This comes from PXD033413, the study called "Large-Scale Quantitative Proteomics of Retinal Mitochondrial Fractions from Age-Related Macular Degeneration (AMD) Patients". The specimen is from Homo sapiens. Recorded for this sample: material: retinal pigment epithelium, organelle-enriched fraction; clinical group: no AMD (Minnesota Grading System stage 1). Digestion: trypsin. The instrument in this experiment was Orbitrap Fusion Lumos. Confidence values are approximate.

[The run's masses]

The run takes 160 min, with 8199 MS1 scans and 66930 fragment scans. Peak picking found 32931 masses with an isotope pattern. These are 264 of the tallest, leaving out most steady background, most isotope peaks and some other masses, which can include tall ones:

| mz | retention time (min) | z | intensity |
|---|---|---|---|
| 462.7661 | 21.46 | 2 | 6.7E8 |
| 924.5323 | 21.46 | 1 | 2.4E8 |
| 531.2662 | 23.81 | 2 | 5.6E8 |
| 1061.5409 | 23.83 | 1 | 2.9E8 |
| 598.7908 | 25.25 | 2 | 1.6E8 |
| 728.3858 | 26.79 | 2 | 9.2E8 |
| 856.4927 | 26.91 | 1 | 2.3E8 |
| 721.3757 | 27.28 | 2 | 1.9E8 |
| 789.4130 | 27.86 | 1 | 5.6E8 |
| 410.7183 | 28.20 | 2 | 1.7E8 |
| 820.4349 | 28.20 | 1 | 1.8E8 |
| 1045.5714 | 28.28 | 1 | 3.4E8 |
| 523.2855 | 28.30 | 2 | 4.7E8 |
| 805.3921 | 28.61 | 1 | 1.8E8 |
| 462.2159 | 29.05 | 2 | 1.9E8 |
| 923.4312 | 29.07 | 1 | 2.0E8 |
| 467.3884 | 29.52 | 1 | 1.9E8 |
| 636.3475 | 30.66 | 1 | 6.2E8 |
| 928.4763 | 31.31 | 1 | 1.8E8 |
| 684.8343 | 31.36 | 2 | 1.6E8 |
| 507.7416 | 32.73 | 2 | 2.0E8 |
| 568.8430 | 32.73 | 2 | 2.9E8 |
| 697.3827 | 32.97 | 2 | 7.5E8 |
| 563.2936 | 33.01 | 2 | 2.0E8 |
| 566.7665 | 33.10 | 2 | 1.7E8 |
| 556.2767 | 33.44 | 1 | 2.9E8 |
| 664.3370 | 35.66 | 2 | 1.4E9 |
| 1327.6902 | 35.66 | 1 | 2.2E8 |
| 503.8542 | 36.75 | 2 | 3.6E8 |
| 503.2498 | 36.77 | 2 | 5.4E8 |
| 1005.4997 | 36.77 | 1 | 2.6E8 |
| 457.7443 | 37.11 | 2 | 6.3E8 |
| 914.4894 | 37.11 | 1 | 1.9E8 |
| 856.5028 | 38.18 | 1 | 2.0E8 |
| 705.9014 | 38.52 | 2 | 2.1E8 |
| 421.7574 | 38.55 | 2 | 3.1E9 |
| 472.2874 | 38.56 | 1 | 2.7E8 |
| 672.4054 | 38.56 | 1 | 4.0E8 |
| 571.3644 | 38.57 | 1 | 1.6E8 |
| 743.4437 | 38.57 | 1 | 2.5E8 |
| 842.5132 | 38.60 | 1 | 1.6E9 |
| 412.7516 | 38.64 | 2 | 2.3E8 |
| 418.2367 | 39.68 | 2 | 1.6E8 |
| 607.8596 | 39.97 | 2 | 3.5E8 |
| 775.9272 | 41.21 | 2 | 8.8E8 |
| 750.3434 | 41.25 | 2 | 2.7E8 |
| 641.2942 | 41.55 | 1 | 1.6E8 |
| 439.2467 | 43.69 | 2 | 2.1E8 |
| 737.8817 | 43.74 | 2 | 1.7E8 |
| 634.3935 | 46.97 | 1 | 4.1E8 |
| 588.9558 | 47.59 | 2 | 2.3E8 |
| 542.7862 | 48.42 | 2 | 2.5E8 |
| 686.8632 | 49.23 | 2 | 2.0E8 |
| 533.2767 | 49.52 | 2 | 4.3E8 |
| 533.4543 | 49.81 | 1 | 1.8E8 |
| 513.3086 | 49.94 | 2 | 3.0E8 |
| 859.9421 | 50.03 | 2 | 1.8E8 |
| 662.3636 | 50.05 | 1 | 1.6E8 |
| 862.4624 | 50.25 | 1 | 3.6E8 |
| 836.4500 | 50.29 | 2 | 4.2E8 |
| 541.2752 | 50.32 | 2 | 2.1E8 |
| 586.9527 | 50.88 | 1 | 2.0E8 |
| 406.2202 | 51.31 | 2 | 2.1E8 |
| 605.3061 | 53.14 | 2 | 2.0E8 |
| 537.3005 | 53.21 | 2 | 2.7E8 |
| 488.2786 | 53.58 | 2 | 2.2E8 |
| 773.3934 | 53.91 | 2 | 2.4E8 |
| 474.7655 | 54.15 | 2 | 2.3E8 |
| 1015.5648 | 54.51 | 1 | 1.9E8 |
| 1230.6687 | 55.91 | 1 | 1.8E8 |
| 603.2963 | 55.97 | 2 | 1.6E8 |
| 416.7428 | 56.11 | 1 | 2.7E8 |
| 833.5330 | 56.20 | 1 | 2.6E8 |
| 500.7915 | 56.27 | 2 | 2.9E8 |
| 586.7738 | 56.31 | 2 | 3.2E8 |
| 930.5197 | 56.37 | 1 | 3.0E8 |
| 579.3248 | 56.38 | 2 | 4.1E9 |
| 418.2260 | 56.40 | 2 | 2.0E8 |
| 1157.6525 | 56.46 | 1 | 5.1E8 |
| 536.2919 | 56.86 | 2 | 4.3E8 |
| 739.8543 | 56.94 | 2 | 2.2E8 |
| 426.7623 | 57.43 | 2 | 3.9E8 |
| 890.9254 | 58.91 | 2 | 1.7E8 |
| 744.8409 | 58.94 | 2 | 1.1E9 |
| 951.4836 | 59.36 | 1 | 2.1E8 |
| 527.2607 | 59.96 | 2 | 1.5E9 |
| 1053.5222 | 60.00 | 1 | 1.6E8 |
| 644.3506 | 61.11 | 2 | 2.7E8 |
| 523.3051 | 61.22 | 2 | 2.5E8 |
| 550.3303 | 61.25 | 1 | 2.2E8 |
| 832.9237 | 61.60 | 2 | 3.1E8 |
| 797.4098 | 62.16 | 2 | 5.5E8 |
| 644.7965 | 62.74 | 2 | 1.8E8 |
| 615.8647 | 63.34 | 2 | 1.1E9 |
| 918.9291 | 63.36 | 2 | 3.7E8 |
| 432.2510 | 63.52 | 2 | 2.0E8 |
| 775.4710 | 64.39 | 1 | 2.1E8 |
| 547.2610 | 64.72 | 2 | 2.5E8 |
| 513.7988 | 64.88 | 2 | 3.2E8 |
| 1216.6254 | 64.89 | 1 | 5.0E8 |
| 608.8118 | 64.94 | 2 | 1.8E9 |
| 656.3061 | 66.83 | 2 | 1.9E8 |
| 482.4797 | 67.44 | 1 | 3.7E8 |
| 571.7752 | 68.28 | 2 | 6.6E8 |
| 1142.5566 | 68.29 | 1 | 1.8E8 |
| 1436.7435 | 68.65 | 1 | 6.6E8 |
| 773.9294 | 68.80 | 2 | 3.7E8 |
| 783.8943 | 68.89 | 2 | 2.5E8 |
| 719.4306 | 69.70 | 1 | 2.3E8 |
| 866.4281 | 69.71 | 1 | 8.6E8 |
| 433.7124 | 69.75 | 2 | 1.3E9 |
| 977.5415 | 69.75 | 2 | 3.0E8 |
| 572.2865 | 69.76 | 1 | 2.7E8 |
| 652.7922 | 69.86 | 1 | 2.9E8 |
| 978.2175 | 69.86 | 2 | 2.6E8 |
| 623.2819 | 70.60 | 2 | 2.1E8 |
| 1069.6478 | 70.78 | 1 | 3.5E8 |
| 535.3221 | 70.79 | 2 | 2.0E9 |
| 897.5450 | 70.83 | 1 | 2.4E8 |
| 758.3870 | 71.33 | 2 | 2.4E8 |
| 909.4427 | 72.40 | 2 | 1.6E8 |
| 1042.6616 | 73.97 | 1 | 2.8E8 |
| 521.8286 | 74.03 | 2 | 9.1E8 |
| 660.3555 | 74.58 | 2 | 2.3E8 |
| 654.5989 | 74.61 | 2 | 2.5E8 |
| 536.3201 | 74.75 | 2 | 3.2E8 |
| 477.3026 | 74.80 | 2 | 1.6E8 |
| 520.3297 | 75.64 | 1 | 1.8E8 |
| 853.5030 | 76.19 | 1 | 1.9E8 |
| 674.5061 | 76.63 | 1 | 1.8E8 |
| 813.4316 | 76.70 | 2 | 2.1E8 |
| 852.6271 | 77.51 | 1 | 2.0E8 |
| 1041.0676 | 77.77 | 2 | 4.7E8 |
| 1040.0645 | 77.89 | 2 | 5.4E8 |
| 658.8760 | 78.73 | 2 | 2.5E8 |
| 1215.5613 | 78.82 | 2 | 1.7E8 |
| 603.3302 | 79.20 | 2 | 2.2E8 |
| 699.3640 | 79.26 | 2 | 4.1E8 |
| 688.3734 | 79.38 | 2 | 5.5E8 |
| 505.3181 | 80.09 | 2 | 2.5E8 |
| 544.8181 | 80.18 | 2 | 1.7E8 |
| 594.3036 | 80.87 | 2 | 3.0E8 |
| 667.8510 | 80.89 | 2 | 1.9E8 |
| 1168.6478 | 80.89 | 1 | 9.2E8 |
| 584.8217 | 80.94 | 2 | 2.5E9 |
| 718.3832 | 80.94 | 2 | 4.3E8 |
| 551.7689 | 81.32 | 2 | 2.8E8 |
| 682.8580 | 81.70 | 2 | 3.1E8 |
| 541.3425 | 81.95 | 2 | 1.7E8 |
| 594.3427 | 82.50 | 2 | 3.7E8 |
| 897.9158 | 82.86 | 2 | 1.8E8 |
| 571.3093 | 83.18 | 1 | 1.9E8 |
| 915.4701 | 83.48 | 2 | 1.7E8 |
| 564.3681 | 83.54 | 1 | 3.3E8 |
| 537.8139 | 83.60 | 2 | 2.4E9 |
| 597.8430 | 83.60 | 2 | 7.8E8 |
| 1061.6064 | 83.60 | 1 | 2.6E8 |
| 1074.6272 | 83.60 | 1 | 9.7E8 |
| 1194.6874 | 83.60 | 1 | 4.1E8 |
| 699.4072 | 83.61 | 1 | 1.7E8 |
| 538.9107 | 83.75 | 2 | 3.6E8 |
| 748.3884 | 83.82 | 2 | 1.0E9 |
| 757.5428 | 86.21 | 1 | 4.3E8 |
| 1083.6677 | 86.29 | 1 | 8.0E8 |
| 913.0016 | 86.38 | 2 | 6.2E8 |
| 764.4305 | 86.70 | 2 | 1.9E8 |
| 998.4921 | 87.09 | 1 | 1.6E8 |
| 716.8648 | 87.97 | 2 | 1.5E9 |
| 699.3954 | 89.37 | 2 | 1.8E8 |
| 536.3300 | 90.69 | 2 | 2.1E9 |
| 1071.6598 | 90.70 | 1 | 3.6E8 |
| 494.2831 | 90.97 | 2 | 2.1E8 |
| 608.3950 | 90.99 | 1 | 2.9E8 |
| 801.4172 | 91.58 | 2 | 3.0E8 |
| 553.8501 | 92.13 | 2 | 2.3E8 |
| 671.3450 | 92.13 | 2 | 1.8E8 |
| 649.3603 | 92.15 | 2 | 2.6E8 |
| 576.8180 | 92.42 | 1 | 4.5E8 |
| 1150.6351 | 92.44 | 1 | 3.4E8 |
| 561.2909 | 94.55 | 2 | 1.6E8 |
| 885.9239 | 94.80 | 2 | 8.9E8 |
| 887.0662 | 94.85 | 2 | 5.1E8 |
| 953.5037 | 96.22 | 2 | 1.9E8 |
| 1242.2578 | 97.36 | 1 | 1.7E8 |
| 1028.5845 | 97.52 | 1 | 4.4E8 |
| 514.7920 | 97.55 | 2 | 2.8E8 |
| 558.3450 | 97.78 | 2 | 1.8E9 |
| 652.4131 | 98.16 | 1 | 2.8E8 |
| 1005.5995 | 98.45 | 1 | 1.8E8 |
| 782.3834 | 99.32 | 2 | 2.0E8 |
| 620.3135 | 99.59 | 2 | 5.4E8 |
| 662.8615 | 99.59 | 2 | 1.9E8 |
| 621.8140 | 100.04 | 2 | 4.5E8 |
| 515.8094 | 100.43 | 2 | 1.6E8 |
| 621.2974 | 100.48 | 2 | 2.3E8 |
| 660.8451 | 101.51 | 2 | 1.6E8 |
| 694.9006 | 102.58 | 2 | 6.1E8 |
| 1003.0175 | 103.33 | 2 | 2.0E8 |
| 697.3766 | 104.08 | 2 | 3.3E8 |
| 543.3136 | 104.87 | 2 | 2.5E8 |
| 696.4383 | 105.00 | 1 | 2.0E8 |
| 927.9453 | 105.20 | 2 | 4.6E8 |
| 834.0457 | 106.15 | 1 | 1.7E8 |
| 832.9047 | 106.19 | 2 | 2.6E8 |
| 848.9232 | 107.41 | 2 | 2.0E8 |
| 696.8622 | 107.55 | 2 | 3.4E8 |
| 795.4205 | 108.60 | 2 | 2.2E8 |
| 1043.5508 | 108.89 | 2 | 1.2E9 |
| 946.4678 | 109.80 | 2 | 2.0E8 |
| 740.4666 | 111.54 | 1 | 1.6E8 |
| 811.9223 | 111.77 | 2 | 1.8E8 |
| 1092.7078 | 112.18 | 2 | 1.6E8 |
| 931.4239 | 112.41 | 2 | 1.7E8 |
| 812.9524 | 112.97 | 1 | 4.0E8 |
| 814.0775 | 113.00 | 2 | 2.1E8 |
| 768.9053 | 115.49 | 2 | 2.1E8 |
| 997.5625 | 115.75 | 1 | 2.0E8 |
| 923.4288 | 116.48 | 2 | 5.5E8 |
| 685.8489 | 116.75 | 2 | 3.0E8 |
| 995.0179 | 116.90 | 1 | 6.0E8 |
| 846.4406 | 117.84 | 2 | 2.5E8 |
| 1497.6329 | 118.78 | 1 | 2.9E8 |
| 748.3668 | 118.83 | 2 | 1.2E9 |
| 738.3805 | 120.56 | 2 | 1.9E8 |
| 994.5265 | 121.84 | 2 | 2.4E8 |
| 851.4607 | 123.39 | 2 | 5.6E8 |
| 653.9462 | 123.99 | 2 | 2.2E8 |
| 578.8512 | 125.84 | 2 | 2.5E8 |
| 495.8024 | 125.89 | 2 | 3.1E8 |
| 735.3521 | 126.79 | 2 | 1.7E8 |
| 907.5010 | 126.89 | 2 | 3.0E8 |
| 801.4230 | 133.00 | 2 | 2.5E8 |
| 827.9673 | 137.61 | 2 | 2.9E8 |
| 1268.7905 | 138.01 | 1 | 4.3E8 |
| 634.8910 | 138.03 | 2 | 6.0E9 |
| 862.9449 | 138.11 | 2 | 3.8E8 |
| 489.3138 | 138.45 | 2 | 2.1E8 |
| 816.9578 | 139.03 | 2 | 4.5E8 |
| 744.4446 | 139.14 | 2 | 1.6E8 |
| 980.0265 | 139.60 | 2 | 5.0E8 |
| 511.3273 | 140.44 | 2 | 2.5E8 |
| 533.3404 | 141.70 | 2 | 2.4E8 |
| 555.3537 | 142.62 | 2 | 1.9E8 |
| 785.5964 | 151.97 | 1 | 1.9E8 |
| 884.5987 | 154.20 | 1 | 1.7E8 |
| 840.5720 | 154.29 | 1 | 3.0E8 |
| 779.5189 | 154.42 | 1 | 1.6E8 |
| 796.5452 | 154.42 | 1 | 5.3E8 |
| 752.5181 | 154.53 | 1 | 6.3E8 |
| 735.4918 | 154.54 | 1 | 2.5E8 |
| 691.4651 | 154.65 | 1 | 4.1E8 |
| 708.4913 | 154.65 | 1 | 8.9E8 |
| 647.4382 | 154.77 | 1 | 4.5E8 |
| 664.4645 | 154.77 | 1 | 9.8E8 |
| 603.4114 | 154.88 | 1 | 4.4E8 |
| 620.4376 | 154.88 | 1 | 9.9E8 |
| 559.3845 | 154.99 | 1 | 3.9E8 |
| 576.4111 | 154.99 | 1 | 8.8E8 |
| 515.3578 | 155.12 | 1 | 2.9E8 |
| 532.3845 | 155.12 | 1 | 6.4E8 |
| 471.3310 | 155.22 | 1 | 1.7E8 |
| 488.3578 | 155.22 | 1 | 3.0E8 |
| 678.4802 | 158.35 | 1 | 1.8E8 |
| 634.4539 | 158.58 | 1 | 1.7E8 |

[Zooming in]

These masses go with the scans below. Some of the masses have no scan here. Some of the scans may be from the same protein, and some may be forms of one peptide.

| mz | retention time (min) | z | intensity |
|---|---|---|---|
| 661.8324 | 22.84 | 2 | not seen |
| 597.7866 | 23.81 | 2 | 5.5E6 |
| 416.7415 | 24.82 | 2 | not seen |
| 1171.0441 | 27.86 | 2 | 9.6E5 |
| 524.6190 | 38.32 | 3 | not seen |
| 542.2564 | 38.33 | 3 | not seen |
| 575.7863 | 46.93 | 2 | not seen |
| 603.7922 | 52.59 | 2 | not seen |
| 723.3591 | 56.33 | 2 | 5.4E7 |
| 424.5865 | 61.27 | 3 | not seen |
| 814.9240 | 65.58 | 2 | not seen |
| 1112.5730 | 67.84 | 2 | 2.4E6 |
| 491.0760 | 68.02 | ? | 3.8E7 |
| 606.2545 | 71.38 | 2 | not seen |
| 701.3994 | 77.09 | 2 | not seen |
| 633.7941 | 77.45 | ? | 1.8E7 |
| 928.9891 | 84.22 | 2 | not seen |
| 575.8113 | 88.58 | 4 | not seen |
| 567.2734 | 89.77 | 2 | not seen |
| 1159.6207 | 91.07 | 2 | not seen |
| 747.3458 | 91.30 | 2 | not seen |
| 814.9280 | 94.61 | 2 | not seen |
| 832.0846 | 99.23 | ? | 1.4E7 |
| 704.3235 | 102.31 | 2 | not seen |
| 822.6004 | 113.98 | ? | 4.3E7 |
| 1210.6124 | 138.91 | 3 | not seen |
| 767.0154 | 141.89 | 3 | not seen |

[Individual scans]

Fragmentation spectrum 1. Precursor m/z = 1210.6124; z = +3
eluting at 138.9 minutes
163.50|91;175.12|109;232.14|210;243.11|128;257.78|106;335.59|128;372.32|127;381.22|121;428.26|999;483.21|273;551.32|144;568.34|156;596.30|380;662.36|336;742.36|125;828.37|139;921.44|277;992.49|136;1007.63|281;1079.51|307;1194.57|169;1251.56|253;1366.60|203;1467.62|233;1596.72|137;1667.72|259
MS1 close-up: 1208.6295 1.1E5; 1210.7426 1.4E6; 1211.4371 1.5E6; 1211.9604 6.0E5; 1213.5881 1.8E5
Assigned peaks: 175.12 = y1; 232.14 = y2; 243.11 = internal NQ; 428.26 = y4; 551.32 = b5-17; 568.34 = b5; 662.36 = y6; 921.44 = y9; 992.49 = y10; 1007.63 = b9; 1079.51 = y11; 1251.56 = y13; 1366.60 = y14; 1467.62 = y15; 1667.72 = y17
Peptide call: LLNQVLVNLPTSISQQTIAETDGDSAGSDSFPVGR [90%]
Source protein: Protein SLC31A2 (SLC31A2, O15432)

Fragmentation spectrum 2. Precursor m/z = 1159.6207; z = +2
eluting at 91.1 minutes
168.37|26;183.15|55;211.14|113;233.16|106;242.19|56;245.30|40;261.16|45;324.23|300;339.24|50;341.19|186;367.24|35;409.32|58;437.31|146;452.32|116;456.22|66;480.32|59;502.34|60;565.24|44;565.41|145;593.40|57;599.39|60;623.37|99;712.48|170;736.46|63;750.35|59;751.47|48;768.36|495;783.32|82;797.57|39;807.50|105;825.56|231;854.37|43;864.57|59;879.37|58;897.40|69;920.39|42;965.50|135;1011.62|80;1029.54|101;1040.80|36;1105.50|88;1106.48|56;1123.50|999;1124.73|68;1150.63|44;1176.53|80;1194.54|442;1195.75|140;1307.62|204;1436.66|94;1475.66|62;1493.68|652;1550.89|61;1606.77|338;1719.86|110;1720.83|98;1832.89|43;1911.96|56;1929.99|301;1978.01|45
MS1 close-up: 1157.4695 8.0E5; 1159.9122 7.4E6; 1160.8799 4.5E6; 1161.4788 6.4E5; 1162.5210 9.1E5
Assigned peaks: 183.15 = internal PL-28; 211.14 = internal PL; 233.16 = a2; 242.19 = internal LK; 261.16 = b2; 324.23 = internal PLL; 339.24 = internal LKP; 341.19 = y3; 437.31 = internal PLLI; 452.32 = internal LKPL; 456.22 = y4; 565.24 = internal PSQDH; 599.39 = b5; 623.37 = internal PLLIGE; 712.48 = b6; 750.35 = y7-18; 768.36 = y7; 797.57 = a7; 825.56 = b7; 864.57 = b8-18; 897.40 = y8; 965.50 = y18^2; 1011.62 = b9; 1029.54 = y19^2; 1105.50 = y10-18; 1106.48 = y10-17; 1123.50 = y10; 1150.63 = parent-18^2; 1176.53 = y11-18; 1194.54 = y11; 1195.75 = b11; 1307.62 = y12; 1436.66 = y13; 1475.66 = y14-18; 1493.68 = y14; 1550.89 = b14; 1606.77 = y15; 1719.86 = y16; 1911.96 = y18-18; 1929.99 = y18
Peptide call: FLKPLLIGELAPEEPSQDHGK [99%]
Source protein: Acyl-CoA 6-desaturase (FADS2, O95864)

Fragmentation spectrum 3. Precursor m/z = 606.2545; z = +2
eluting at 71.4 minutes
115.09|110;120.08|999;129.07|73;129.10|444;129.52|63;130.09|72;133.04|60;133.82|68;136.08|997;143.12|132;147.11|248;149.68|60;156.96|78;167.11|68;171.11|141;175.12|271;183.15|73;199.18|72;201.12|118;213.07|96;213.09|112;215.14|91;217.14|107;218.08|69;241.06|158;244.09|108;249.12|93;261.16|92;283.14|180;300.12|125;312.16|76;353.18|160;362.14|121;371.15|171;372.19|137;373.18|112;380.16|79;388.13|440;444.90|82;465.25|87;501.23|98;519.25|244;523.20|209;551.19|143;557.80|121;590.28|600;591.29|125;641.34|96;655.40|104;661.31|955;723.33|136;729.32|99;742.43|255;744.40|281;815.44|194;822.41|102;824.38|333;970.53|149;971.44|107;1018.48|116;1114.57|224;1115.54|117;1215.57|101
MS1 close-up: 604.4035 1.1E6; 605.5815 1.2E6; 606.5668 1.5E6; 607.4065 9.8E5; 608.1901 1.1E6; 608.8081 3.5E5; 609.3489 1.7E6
Assigned peaks: 120.08 = Imm-F; 129.10 = y1-18; 130.09 = y1-17; 136.08 = Imm-Y; 147.11 = y1; 213.07 = a2; 241.06 = b2; 372.19 = y3-18; 373.18 = y3-17; 388.13 = b3; 501.23 = y4-18; 519.25 = y4; 523.20 = a4; 551.19 = b4; 590.28 = y5; 661.31 = y6; 824.38 = y7; 971.44 = y8
Peptide call: C[Pyro-carbamidomethyl]PFYAAEQDK [75%]
Source protein: Heme oxygenase 2 (HMOX2, P30519), if the peptide is right

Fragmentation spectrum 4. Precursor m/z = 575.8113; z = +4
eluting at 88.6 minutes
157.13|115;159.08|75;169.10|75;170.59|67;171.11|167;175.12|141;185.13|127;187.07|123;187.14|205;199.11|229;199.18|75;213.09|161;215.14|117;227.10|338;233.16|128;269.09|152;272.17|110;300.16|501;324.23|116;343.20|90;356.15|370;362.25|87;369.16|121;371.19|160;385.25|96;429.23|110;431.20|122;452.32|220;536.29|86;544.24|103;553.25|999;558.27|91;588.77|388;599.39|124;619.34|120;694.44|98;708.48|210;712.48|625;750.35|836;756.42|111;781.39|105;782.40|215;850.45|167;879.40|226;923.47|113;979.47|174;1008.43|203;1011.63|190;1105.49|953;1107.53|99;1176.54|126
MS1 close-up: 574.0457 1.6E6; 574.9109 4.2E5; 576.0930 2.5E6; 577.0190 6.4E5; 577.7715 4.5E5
Assigned peaks: 157.13 = internal LA-28; 159.08 = internal GE-28; 169.10 = internal AP; 171.11 = internal IG; 185.13 = internal LA; 187.07 = internal GE; 199.11 = internal PE-28; 227.10 = internal PE; 233.16 = a2; 300.16 = internal IGE; 324.23 = internal PLL; 356.15 = internal PEE; 369.16 = y10^3; 371.19 = internal GELA; 431.20 = y8-18^2; 452.32 = internal LKPL; 544.24 = y10-18^2; 553.25 = y10^2; 588.77 = y11^2; 599.39 = b5; 712.48 = b6; 750.35 = y7; 879.40 = y8; 1008.43 = y9; 1011.63 = b9; 1105.49 = y10
Peptide call: FLKPLLIGELAPEEPSQD[Dehydrated]HGK [25%]; FLKPLLIGELAPEEPS[Dehydrated]QDHGK [10%]
The peaks do not settle the modification site.
Source protein: Acyl-CoA 6-desaturase (FADS2, O95864), if the peptide is right

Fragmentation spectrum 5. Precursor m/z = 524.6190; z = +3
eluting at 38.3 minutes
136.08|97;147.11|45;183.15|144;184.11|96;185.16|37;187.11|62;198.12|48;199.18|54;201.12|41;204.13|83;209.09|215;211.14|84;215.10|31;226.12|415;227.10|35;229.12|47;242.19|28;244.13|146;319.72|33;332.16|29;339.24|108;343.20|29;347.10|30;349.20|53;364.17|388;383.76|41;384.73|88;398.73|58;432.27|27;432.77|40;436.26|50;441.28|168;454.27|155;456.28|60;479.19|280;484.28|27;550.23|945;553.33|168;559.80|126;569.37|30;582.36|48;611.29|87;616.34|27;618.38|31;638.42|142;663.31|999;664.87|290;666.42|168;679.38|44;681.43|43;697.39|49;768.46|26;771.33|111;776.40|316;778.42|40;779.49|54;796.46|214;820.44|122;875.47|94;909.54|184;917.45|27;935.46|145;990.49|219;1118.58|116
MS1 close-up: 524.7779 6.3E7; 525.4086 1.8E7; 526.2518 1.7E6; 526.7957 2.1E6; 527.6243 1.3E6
Assigned peaks: 147.11 = y1; 183.15 = internal PL-28; 187.11 = y2-17; 204.13 = y2; 211.14 = internal PL; 215.10 = internal DV; 226.12 = b2-18; 227.10 = b2-17; 242.19 = internal LK; 244.13 = b2; 332.16 = y6^2; 339.24 = internal KPL; 343.20 = internal KDV; 347.10 = internal ADC[Carbamidomethyl]; 349.20 = b6^2; 364.17 = y3; 398.73 = b7^2; 436.26 = b4-18; 454.27 = b4; 456.28 = internal LKDV; 479.19 = y4; 550.23 = y5; 553.33 = internal PLKDV; 559.80 = y10^2; 582.36 = b5; 616.34 = y11^2; 663.31 = y6; 664.87 = y12^2; 666.42 = internal PLKDVI; 679.38 = b6-18; 697.39 = b6; 768.46 = a7; 776.40 = y7; 796.46 = b7; 875.47 = y8; 909.54 = b8; 990.49 = y9; 1118.58 = y10
Peptide call: DKPLKDVIIADC[Carbamidomethyl]GK [99%]
Source protein: Peptidyl-prolyl cis-trans isomerase B (PPIB, P23284)

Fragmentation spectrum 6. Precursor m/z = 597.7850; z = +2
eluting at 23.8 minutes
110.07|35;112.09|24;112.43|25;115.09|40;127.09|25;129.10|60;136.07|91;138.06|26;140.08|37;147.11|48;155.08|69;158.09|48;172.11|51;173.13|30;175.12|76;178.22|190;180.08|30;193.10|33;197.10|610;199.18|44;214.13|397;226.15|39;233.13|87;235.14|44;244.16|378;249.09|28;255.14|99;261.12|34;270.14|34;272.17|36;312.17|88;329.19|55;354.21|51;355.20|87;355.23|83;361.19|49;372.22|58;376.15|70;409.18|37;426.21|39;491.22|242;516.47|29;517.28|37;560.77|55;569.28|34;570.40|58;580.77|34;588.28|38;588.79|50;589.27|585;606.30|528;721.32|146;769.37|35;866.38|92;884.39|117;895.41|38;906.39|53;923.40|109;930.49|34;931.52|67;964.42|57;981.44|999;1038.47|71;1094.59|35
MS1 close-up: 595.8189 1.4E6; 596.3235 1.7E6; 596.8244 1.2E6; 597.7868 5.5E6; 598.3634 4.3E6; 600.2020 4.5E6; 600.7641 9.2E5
Assigned peaks: 112.09 = Imm-R-17; 127.09 = internal GP-28; 136.07 = Imm-Y; 155.08 = internal GP; 158.09 = y1-17; 175.12 = y1; 197.10 = b2-17; 214.13 = b2; 233.13 = internal PY-28; 255.14 = y2-17; 261.12 = internal PY; 272.17 = y2; 312.17 = y3-17; 329.19 = y3; 376.15 = internal PYD; 426.21 = y4-17; 491.22 = y8^2; 560.77 = y9-17^2; 569.28 = y9^2; 589.27 = b5; 606.30 = y5; 721.32 = y6; 866.38 = b7; 884.39 = y7; 895.41 = a8; 923.40 = b8; 964.42 = y8-17; 981.44 = y8
Peptide call: GRPYDYNGPR [99%]
Source protein: Protein disulfide-isomerase A4 (PDIA4, P13667)

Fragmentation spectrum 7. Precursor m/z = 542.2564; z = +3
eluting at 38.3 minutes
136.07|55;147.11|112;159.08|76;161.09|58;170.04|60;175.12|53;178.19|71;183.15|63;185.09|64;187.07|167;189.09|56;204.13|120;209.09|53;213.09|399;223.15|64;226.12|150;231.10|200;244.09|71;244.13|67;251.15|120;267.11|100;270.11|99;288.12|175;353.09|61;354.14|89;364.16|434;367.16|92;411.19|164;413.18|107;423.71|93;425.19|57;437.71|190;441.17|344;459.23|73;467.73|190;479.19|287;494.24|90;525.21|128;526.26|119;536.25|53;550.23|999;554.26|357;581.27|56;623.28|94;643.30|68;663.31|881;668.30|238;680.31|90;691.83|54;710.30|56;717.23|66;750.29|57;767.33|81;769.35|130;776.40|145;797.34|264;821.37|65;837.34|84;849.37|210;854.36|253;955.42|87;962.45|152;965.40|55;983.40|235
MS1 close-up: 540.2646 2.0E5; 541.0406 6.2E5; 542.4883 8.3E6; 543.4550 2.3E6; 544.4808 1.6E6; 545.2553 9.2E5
Relative to scan 5, this peptide measures about 52.91 Da heavier. Shared peaks include that scan's b2, y1, y2, y3, y4, y5, y6 and y7. Moved by the same mass, divided by the ion's charge: that scan's b6 to 750.29, b7 to 849.37, b7^2 to 425.19, b8 to 962.45.
Assigned peaks: 147.11 = y1; 159.08 = internal AD-28; 187.07 = internal AD; 204.13 = y2; 226.12 = b2-18; 231.10 = y4-18^2; 244.13 = b2; 267.11 = y5-17^2; 364.16 = y3; 425.19 = b7^2; 479.19 = y4; 550.23 = y5; 663.31 = y6; 750.29 = b6; 776.40 = y7; 821.37 = a7; 849.37 = b7; 962.45 = b8
Peptide call: DKPLKDVIIADC[Carbamidomethyl]GK plus an iron(III) ion in place of three protons (+52.911 Da), site not determined [90%]
Source protein: Peptidyl-prolyl cis-trans isomerase B (PPIB, P23284)

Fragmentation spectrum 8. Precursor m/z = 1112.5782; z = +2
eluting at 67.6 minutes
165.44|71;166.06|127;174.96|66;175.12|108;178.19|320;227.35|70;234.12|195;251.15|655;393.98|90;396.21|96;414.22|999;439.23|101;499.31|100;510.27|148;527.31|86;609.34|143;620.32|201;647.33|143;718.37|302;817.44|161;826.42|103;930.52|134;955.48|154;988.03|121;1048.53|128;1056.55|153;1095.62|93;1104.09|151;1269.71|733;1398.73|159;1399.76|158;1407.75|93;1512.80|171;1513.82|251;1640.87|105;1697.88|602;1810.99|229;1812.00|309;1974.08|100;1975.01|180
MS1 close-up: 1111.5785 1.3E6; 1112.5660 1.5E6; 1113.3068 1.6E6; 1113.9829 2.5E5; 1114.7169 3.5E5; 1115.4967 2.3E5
Assigned peaks: 175.12 = y1; 251.15 = b2; 396.21 = b3-18; 414.22 = b3; 439.23 = y3; 499.31 = a4; 510.27 = y4; 527.31 = b4; 647.33 = y5; 718.37 = y6; 817.44 = y7; 826.42 = b7; 930.52 = y8; 955.48 = b8; 1104.09 = parent-17^2; 1269.71 = y11; 1398.73 = y12; 1407.75 = b12; 1512.80 = y13; 1640.87 = y14; 1697.88 = y15; 1810.99 = y16; 1812.00 = y16 13C
Peptide call: IHYIGQNEPELLVAHAYTR [99%]
Source protein: Heme oxygenase 2 (HMOX2, P30519)

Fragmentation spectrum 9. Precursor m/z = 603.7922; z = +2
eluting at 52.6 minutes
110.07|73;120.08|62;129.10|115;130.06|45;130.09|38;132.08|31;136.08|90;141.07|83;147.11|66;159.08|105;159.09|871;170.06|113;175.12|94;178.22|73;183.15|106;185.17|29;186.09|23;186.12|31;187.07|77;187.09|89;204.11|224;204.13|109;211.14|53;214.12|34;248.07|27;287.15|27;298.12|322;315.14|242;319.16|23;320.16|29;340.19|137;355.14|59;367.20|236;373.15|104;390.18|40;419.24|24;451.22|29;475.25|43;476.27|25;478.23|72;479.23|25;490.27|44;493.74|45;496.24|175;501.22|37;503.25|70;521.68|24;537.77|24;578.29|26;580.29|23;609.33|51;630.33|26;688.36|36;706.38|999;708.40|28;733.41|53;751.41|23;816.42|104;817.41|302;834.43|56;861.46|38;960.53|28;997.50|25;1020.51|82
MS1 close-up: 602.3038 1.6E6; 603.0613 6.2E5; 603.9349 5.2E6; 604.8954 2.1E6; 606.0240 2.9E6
Assigned peaks: 129.10 = y1-18; 130.09 = y1-17; 136.08 = Imm-Y; 147.11 = y1; 159.08 = a2; 159.09 = Imm-W; 183.15 = internal PI-28; 186.12 = y2-18; 187.07 = b2; 204.13 = y2; 211.14 = internal PI; 287.15 = internal WQ-28; 315.14 = internal WQ; 340.19 = internal PIE; 355.14 = b3-18; 367.20 = y3; 373.15 = b3; 478.23 = y4-18; 496.24 = y4; 501.22 = b4; 503.25 = internal PIEY; 609.33 = y5; 688.36 = y6-18; 706.38 = y6; 816.42 = y7-18; 817.41 = y7-17; 834.43 = y7; 1020.51 = y8
Peptide call: GEWQPIEYGK [99%]
Source protein: Acyl-CoA 6-desaturase (FADS2, O95864)

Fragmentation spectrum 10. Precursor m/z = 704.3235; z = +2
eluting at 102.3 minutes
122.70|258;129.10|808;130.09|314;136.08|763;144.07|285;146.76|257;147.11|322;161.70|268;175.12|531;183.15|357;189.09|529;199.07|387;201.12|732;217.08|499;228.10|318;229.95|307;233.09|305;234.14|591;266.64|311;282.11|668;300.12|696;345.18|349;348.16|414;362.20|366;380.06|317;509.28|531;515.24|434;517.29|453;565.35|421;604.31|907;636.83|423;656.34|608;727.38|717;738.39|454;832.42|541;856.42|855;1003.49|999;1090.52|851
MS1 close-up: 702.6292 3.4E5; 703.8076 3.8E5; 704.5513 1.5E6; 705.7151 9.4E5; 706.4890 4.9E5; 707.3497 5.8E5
Assigned peaks: 129.10 = y1-18; 130.09 = y1-17; 147.11 = y1; 189.09 = a2; 199.07 = b2-18; 217.08 = b2; 234.14 = y2; 300.12 = b3-18; 345.18 = y3-17; 348.16 = internal FEA; 362.20 = y3; 509.28 = y4; 656.34 = y5; 727.38 = y6; 856.42 = y7; 1003.49 = y8; 1090.52 = y9
Peptide call: DTTSFEAFFQSK [99%]
Source protein: Alpha-N-acetylgalactosaminide alpha-2,6-sialyltransferase 2 (ST6GALNAC2, Q9UJ37)

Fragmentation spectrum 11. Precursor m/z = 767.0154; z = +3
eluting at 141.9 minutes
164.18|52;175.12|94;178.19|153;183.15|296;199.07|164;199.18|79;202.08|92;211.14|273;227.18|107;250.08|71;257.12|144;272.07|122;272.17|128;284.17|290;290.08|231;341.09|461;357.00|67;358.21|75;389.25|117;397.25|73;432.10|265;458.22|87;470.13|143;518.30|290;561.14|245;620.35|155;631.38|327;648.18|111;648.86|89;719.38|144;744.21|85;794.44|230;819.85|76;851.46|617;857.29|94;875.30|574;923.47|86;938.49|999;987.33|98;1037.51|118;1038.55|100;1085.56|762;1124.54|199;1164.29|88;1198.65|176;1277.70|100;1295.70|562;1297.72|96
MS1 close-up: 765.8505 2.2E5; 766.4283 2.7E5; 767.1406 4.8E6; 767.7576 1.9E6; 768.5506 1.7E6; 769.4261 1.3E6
Assigned peaks: 175.12 = y1; 183.15 = internal PL-28; 202.08 = internal SN; 211.14 = internal PL; 272.07 = b2; 290.08 = internal C[Carbamidomethyl]E; 358.21 = internal PLF; 389.25 = y3; 432.10 = b3; 518.30 = y4; 561.14 = b4; 631.38 = y5; 648.18 = b5; 744.21 = b6-18; 794.44 = y6; 851.46 = y7; 857.29 = b7-18; 875.30 = b7; 938.49 = y8; 1085.56 = y9; 1198.65 = y10; 1295.70 = y11
Peptide call: [Gln->pyro-Glu]-QC[Carbamidomethyl]C[Carbamidomethyl]ESNLEPLFSGYIETLR [99%]

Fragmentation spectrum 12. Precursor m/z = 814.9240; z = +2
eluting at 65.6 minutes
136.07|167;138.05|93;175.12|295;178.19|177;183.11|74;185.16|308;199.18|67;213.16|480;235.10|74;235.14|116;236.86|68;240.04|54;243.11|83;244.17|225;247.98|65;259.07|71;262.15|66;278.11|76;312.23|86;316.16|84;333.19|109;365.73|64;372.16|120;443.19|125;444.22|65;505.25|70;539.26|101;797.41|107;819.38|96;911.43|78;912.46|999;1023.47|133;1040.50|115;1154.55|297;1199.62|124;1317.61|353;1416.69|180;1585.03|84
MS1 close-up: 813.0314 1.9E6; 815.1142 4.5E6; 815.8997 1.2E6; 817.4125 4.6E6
Assigned peaks: 136.07 = Imm-Y; 175.12 = y1; 185.16 = a2; 213.16 = b2; 243.11 = internal NQ; 262.15 = y2; 278.11 = internal YN; 312.23 = b3; 912.46 = y7; 1154.55 = y9; 1317.61 = y10; 1416.69 = y11
Peptide call: IVVYNQPYINYSR [99%]
Source protein: Carboxypeptidase Q (CPQ, Q9Y646)

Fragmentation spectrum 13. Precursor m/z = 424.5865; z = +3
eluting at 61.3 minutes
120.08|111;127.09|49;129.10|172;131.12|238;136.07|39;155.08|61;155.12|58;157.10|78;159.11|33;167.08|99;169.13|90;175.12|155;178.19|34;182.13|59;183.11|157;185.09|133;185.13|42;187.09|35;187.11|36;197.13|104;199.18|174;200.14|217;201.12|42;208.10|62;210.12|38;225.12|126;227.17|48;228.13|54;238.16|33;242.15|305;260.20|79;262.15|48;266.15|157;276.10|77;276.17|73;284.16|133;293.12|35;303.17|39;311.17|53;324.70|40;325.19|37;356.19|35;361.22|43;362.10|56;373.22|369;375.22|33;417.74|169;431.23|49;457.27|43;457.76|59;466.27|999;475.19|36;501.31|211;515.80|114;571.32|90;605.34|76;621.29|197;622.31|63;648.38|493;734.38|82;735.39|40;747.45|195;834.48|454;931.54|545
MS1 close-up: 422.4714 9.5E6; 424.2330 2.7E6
Assigned peaks: 120.08 = Imm-F; 157.10 = internal PS-28; 159.11 = internal SV-28; 167.08 = internal PS-18; 169.13 = internal VP-28; 175.12 = y1; 185.09 = internal PS; 187.11 = internal SV; 197.13 = internal VP; 200.14 = internal QV-28; 225.12 = b2-17; 228.13 = internal QV; 242.15 = b2; 266.15 = internal VPS-18; 276.17 = y2; 284.16 = internal VPS; 324.70 = y5^2; 325.19 = internal QVP; 356.19 = y3-17; 373.22 = y3; 417.74 = y7^2; 431.23 = internal PSVF; 457.27 = y8-18^2; 466.27 = y8^2; 501.31 = y4; 515.80 = y9^2; 571.32 = y10-17^2; 648.38 = y5; 747.45 = y6; 834.48 = y7; 931.54 = y8
Peptide call: LQVPSVFKPTR [99%]
Source protein: Sodium-driven chloride bicarbonate exchanger (SLC4A10, Q6U841) (or a close relative)

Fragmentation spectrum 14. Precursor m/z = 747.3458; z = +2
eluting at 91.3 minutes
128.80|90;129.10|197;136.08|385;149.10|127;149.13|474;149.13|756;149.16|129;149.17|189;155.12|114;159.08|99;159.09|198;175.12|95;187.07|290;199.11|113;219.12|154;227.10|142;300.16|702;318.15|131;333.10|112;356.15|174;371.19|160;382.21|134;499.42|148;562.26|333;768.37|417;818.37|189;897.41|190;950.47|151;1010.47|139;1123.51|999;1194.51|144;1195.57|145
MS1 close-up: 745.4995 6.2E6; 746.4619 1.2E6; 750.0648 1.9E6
Against scan 2, this peptide measures about 824.55 Da lighter. Recurring here: that scan's y7, y8 and y10. Shifted by that mass: that scan's b9 to 187.07 (b2 here), b11 to 371.19 (b4 here).
Assigned peaks: 129.10 = y1-18; 159.08 = a2; 187.07 = b2; 199.11 = internal PE-28; 227.10 = internal PE; 300.16 = b3; 356.15 = internal PEE; 371.19 = b4; 562.26 = y10^2; 768.37 = y7; 897.41 = y8; 1123.51 = y10
Peptide call: GELAPEEPSQDHGK [90%]
Source protein: Acyl-CoA 6-desaturase (FADS2, O95864)

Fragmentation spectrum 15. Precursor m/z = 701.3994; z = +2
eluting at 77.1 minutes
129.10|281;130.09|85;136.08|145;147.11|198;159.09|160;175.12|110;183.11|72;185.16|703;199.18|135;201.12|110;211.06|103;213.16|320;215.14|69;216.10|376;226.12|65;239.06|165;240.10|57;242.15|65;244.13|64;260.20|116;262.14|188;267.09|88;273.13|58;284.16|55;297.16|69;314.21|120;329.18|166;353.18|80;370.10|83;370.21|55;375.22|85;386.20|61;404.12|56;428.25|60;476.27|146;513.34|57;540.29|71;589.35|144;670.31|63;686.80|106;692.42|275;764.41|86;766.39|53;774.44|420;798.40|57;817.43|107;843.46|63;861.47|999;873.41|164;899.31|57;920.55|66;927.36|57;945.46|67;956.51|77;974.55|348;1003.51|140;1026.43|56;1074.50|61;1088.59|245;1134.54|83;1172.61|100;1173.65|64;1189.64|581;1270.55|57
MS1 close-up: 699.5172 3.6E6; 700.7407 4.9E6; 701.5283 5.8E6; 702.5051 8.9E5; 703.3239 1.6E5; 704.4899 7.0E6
Assigned peaks: 129.10 = y1-18; 130.09 = y1-17; 147.11 = y1; 183.11 = internal VT-18; 185.16 = a2; 201.12 = internal VT; 213.16 = b2; 216.10 = internal TN; 242.15 = internal QL; 260.20 = y2; 314.21 = b3; 329.18 = internal TNL; 386.20 = internal LSGQ; 428.25 = b4; 476.27 = y4; 589.35 = y5; 774.44 = y7; 843.46 = y8-18; 861.47 = y8; 974.55 = y9; 1088.59 = y10; 1172.61 = y11-17; 1189.64 = y11
Peptide call: LVTNLSGQLSELK [99%]
Source protein: Inositol 1,4,5-trisphosphate-gated calcium channel ITPR1 (ITPR1, Q14643)

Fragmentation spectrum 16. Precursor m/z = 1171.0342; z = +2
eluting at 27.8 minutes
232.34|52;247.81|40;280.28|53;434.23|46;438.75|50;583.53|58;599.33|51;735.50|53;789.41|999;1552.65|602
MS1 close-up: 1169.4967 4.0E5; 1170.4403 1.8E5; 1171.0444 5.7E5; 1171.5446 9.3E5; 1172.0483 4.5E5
Assigned peaks: 789.41 = y7; 1552.65 = b12
Peptide call: FC[Carbamidomethyl]GPNRVNHYFC[Carbamidomethyl]DM[Oxidation]APVIK [60%]
Source protein: Olfactory receptor 10T2 (OR10T2, Q8NGX3), if the peptide is right

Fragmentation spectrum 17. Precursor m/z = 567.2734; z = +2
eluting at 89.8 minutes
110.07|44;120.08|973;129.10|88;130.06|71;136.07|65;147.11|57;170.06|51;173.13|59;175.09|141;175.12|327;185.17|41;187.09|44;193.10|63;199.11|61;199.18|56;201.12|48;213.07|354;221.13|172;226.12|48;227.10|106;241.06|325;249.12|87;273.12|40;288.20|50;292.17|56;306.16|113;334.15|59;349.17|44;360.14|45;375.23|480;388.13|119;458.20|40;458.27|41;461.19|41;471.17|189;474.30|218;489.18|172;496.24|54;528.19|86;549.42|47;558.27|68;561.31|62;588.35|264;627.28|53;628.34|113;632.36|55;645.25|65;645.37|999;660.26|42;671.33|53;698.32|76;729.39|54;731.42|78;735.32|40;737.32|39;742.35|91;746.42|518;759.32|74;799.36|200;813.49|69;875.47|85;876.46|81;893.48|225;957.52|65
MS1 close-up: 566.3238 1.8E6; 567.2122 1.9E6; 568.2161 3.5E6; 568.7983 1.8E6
Assigned peaks: 120.08 = Imm-F; 173.13 = internal SI-28; 175.12 = y1; 201.12 = internal SI; 213.07 = a2; 221.13 = internal FT-28; 241.06 = b2; 249.12 = internal FT; 273.12 = internal TGN; 288.20 = y2; 360.14 = a3; 375.23 = y3; 388.13 = b3; 461.19 = a4; 471.17 = b4-18; 474.30 = y4; 489.18 = b4; 528.19 = b5-18; 558.27 = parent-18^2; 588.35 = y5; 628.34 = y6-17; 645.37 = y6; 729.39 = y7-17; 746.42 = y7; 759.32 = b7; 875.47 = y8-18; 876.46 = y8-17; 893.48 = y8
Peptide call: C[Pyro-carbamidomethyl]PFTGNVSIR [75%]
Source protein: Small ribosomal subunit protein uS17 (RPS11, P62280), if the peptide is right

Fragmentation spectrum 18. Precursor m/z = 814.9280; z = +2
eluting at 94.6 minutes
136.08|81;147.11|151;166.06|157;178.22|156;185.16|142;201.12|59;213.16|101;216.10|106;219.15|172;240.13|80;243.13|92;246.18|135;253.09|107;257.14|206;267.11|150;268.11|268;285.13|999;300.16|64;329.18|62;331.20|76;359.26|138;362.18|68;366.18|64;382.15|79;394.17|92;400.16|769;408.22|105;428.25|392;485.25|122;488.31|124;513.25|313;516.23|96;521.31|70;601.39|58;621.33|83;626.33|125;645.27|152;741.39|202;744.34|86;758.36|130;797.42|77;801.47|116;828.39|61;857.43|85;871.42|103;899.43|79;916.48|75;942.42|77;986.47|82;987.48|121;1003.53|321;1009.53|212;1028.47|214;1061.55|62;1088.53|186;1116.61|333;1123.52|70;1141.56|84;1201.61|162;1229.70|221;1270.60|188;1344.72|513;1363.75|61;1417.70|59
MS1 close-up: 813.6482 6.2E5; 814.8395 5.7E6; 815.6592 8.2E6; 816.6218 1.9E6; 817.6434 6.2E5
Assigned peaks: 147.11 = y1; 185.16 = internal IV-28; 201.12 = internal IS; 213.16 = internal IV; 243.13 = internal EI; 246.18 = y2; 253.09 = internal HD; 257.14 = a2; 285.13 = b2; 359.26 = y3; 366.18 = internal HDI; 382.15 = b3-18; 400.16 = b3; 485.25 = a4; 488.31 = y4; 513.25 = b4; 601.39 = y5; 626.33 = b5; 741.39 = y13^2; 801.47 = y7; 828.39 = b7; 899.43 = b8; 1003.53 = y9; 1028.47 = b9; 1116.61 = y10; 1141.56 = b10; 1229.70 = y11; 1270.60 = b11; 1344.72 = y12
Peptide call: FHDIISDAEIEIVK [99%]
Source protein: Prolyl 4-hydroxylase subunit alpha-1 (P4HA1, P13674)

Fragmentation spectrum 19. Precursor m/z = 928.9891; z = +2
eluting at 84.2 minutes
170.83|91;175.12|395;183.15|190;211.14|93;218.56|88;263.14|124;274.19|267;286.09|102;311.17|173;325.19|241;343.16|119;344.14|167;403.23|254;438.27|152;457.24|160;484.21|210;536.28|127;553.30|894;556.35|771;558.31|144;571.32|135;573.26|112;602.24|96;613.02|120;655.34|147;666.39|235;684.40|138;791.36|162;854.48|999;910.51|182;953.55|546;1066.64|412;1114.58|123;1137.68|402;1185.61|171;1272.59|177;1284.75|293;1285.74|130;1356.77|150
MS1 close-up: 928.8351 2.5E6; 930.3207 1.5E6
Assigned peaks: 175.12 = y1; 274.19 = y2; 403.23 = y3; 457.24 = y4-17; 484.21 = b4-18; 571.32 = y5; 573.26 = b5; 791.36 = b7; 854.48 = y8; 953.55 = y9; 1066.64 = y10; 1137.68 = y11; 1284.75 = y12
Peptide call: EDKEAFAIVPVSPAEVR [99%]
Source protein: Inositol 1,4,5-trisphosphate-gated calcium channel ITPR1 (ITPR1, Q14643)

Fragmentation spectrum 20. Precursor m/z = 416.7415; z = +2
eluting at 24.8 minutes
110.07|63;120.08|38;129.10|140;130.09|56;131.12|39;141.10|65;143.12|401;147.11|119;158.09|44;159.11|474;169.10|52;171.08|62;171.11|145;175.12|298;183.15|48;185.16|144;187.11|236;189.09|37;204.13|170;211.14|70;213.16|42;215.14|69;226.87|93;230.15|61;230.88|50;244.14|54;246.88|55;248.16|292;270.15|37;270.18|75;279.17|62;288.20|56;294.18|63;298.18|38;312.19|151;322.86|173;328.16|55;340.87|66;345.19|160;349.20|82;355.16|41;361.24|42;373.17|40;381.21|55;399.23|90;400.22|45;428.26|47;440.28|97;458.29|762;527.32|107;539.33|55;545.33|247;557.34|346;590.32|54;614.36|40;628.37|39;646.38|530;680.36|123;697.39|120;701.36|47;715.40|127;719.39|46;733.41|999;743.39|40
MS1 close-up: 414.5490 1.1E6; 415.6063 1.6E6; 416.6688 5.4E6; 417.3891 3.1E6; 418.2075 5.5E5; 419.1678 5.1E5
Assigned peaks: 129.10 = y1-18; 130.09 = y1-17; 147.11 = y1; 159.11 = a2; 169.10 = b2-18; 171.08 = internal ST-18; 183.15 = internal PL-28; 187.11 = b2; 189.09 = internal ST; 211.14 = internal PL; 215.14 = internal LT; 230.15 = y2-18; 248.16 = y2; 270.15 = b3-18; 294.18 = internal PLT-18; 298.18 = internal SPL; 312.19 = internal PLT; 361.24 = y3; 373.17 = internal STSP; 399.23 = internal TSPL; 440.28 = y4-18; 545.33 = y5; 646.38 = y6; 715.40 = y7-18; 733.41 = y7
Peptide call: VSTSPLTK [99%]
Source protein: Thioredoxin-related transmembrane protein 2 (TMX2, Q9Y320)

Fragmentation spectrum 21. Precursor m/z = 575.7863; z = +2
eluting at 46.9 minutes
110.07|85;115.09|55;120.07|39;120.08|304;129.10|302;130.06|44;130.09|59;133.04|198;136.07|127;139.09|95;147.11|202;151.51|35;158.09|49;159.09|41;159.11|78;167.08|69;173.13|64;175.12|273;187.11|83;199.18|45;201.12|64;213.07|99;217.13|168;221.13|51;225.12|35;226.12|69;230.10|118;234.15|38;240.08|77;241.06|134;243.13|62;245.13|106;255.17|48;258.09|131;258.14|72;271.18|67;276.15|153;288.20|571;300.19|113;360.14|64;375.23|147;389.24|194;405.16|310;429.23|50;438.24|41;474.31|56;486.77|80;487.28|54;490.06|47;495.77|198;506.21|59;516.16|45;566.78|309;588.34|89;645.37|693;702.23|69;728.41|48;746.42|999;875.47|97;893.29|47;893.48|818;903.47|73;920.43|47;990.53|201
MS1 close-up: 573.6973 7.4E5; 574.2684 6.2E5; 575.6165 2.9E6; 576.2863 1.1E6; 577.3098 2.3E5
Assigned peaks: 120.08 = Imm-F; 133.04 = a1; 158.09 = y1-17; 159.11 = internal VS-28; 173.13 = internal SI-28; 175.12 = y1; 187.11 = internal VS; 201.12 = internal SI; 217.13 = internal PF-28; 230.10 = a2; 240.08 = b2-18; 245.13 = internal PF; 258.09 = b2; 271.18 = y2-17; 288.20 = y2; 300.19 = internal VSI; 375.23 = y3; 405.16 = b3; 438.24 = y8-18^2; 474.31 = y4; 486.77 = y9-18^2; 495.77 = y9^2; 506.21 = b4; 566.78 = parent-18^2; 588.34 = y5; 645.37 = y6; 728.41 = y7-18; 746.42 = y7; 875.47 = y8-18; 893.48 = y8; 990.53 = y9
Peptide call: C[Carbamidomethyl]PFTGNVSIR [99%]
Source protein: Small ribosomal subunit protein uS17 (RPS11, P62280)

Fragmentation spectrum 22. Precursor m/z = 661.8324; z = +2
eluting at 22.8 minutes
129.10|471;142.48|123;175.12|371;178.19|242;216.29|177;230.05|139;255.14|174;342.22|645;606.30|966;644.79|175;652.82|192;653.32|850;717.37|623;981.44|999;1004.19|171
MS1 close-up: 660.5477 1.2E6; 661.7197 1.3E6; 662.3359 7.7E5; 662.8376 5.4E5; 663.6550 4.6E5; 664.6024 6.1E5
Compared with scan 6, this peptide measures about 128.09 Da heavier. Shared peaks include scan 6's y1, y5 and y8. Shifted by that mass: that scan's b2 to 342.22 (b3 here), b5 to 717.37 (b6 here).
Assigned peaks: 175.12 = y1; 255.14 = y2-17; 342.22 = b3; 606.30 = y5; 652.82 = parent-18^2; 653.32 = parent-17^2; 717.37 = b6; 981.44 = y8
Peptide call: KGRPYDYNGPR [90%]
Source protein: Protein disulfide-isomerase A4 (PDIA4, P13667)

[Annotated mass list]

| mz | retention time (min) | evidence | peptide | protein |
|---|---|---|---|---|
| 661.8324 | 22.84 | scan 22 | KGRPYDYNGPR | PDIA4 |
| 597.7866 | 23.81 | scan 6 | GRPYDYNGPR | PDIA4 |
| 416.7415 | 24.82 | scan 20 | VSTSPLTK | TMX2 |
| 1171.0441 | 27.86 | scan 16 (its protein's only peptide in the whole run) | FC[Carbamidomethyl]GPNRVNHYFC[Carbamidomethyl]DM[Oxidation]APVIK (uncertain) | OR10T2, if the peptide is right (rests on one peptide) |
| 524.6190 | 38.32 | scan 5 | DKPLKDVIIADC[Carbamidomethyl]GK | PPIB |
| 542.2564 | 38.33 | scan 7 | DKPLKDVIIADC[Carbamidomethyl]GK with an iron(III) ion in place of three protons (+52.911 Da); the site is not settled | PPIB |
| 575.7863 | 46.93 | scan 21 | C[Carbamidomethyl]PFTGNVSIR | RPS11 |
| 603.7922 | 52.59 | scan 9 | GEWQPIEYGK | FADS2 |
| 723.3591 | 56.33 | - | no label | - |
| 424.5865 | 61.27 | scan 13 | LQVPSVFKPTR | SLC4A10 (or a close relative) |
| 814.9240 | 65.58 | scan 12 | IVVYNQPYINYSR | CPQ |
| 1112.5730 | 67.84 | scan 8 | IHYIGQNEPELLVAHAYTR | HMOX2 |
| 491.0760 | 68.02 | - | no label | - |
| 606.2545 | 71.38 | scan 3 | C[Pyro-carbamidomethyl]PFYAAEQDK (uncertain) | HMOX2, if the peptide is right |
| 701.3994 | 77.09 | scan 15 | LVTNLSGQLSELK | ITPR1 |
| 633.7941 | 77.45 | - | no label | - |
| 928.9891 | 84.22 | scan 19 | EDKEAFAIVPVSPAEVR | ITPR1 |
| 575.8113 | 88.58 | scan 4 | FLKPLLIGELAPEEPSQD[Dehydrated]HGK (only a guess) | FADS2, if the peptide is right |
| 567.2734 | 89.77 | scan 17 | C[Pyro-carbamidomethyl]PFTGNVSIR (uncertain) | RPS11, if the peptide is right |
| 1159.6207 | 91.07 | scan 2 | FLKPLLIGELAPEEPSQDHGK | FADS2 |
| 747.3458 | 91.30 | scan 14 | GELAPEEPSQDHGK | FADS2 |
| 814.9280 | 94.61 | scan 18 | FHDIISDAEIEIVK | P4HA1 |
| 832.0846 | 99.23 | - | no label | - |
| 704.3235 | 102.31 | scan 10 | DTTSFEAFFQSK | ST6GALNAC2 |
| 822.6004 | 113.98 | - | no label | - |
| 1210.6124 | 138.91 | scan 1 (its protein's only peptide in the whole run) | LLNQVLVNLPTSISQQTIAETDGDSAGSDSFPVGR | SLC31A2 (rests on one peptide) |
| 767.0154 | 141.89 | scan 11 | [Gln->pyro-Glu]-QC[Carbamidomethyl]C[Carbamidomethyl]ESNLEPLFSGYIETLR | - |

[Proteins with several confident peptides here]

- Scans 2, 9 and 14: 3 peptides of Acyl-CoA 6-desaturase (FADS2, O95864). These scans cover residues 85-105 and 242-251 of its 444 residues. Scan 4 may belong here too.
- Scans 6 and 22: 2 peptides of Protein disulfide-isomerase A4 (PDIA4, P13667). These scans cover residues 260-270 of its 645 residues.
- Scans 15 and 19: 2 peptides of Inositol 1,4,5-trisphosphate-gated calcium channel ITPR1 (ITPR1, Q14643). These scans cover residues 425-441 and 2716-2728 of its 2758 residues.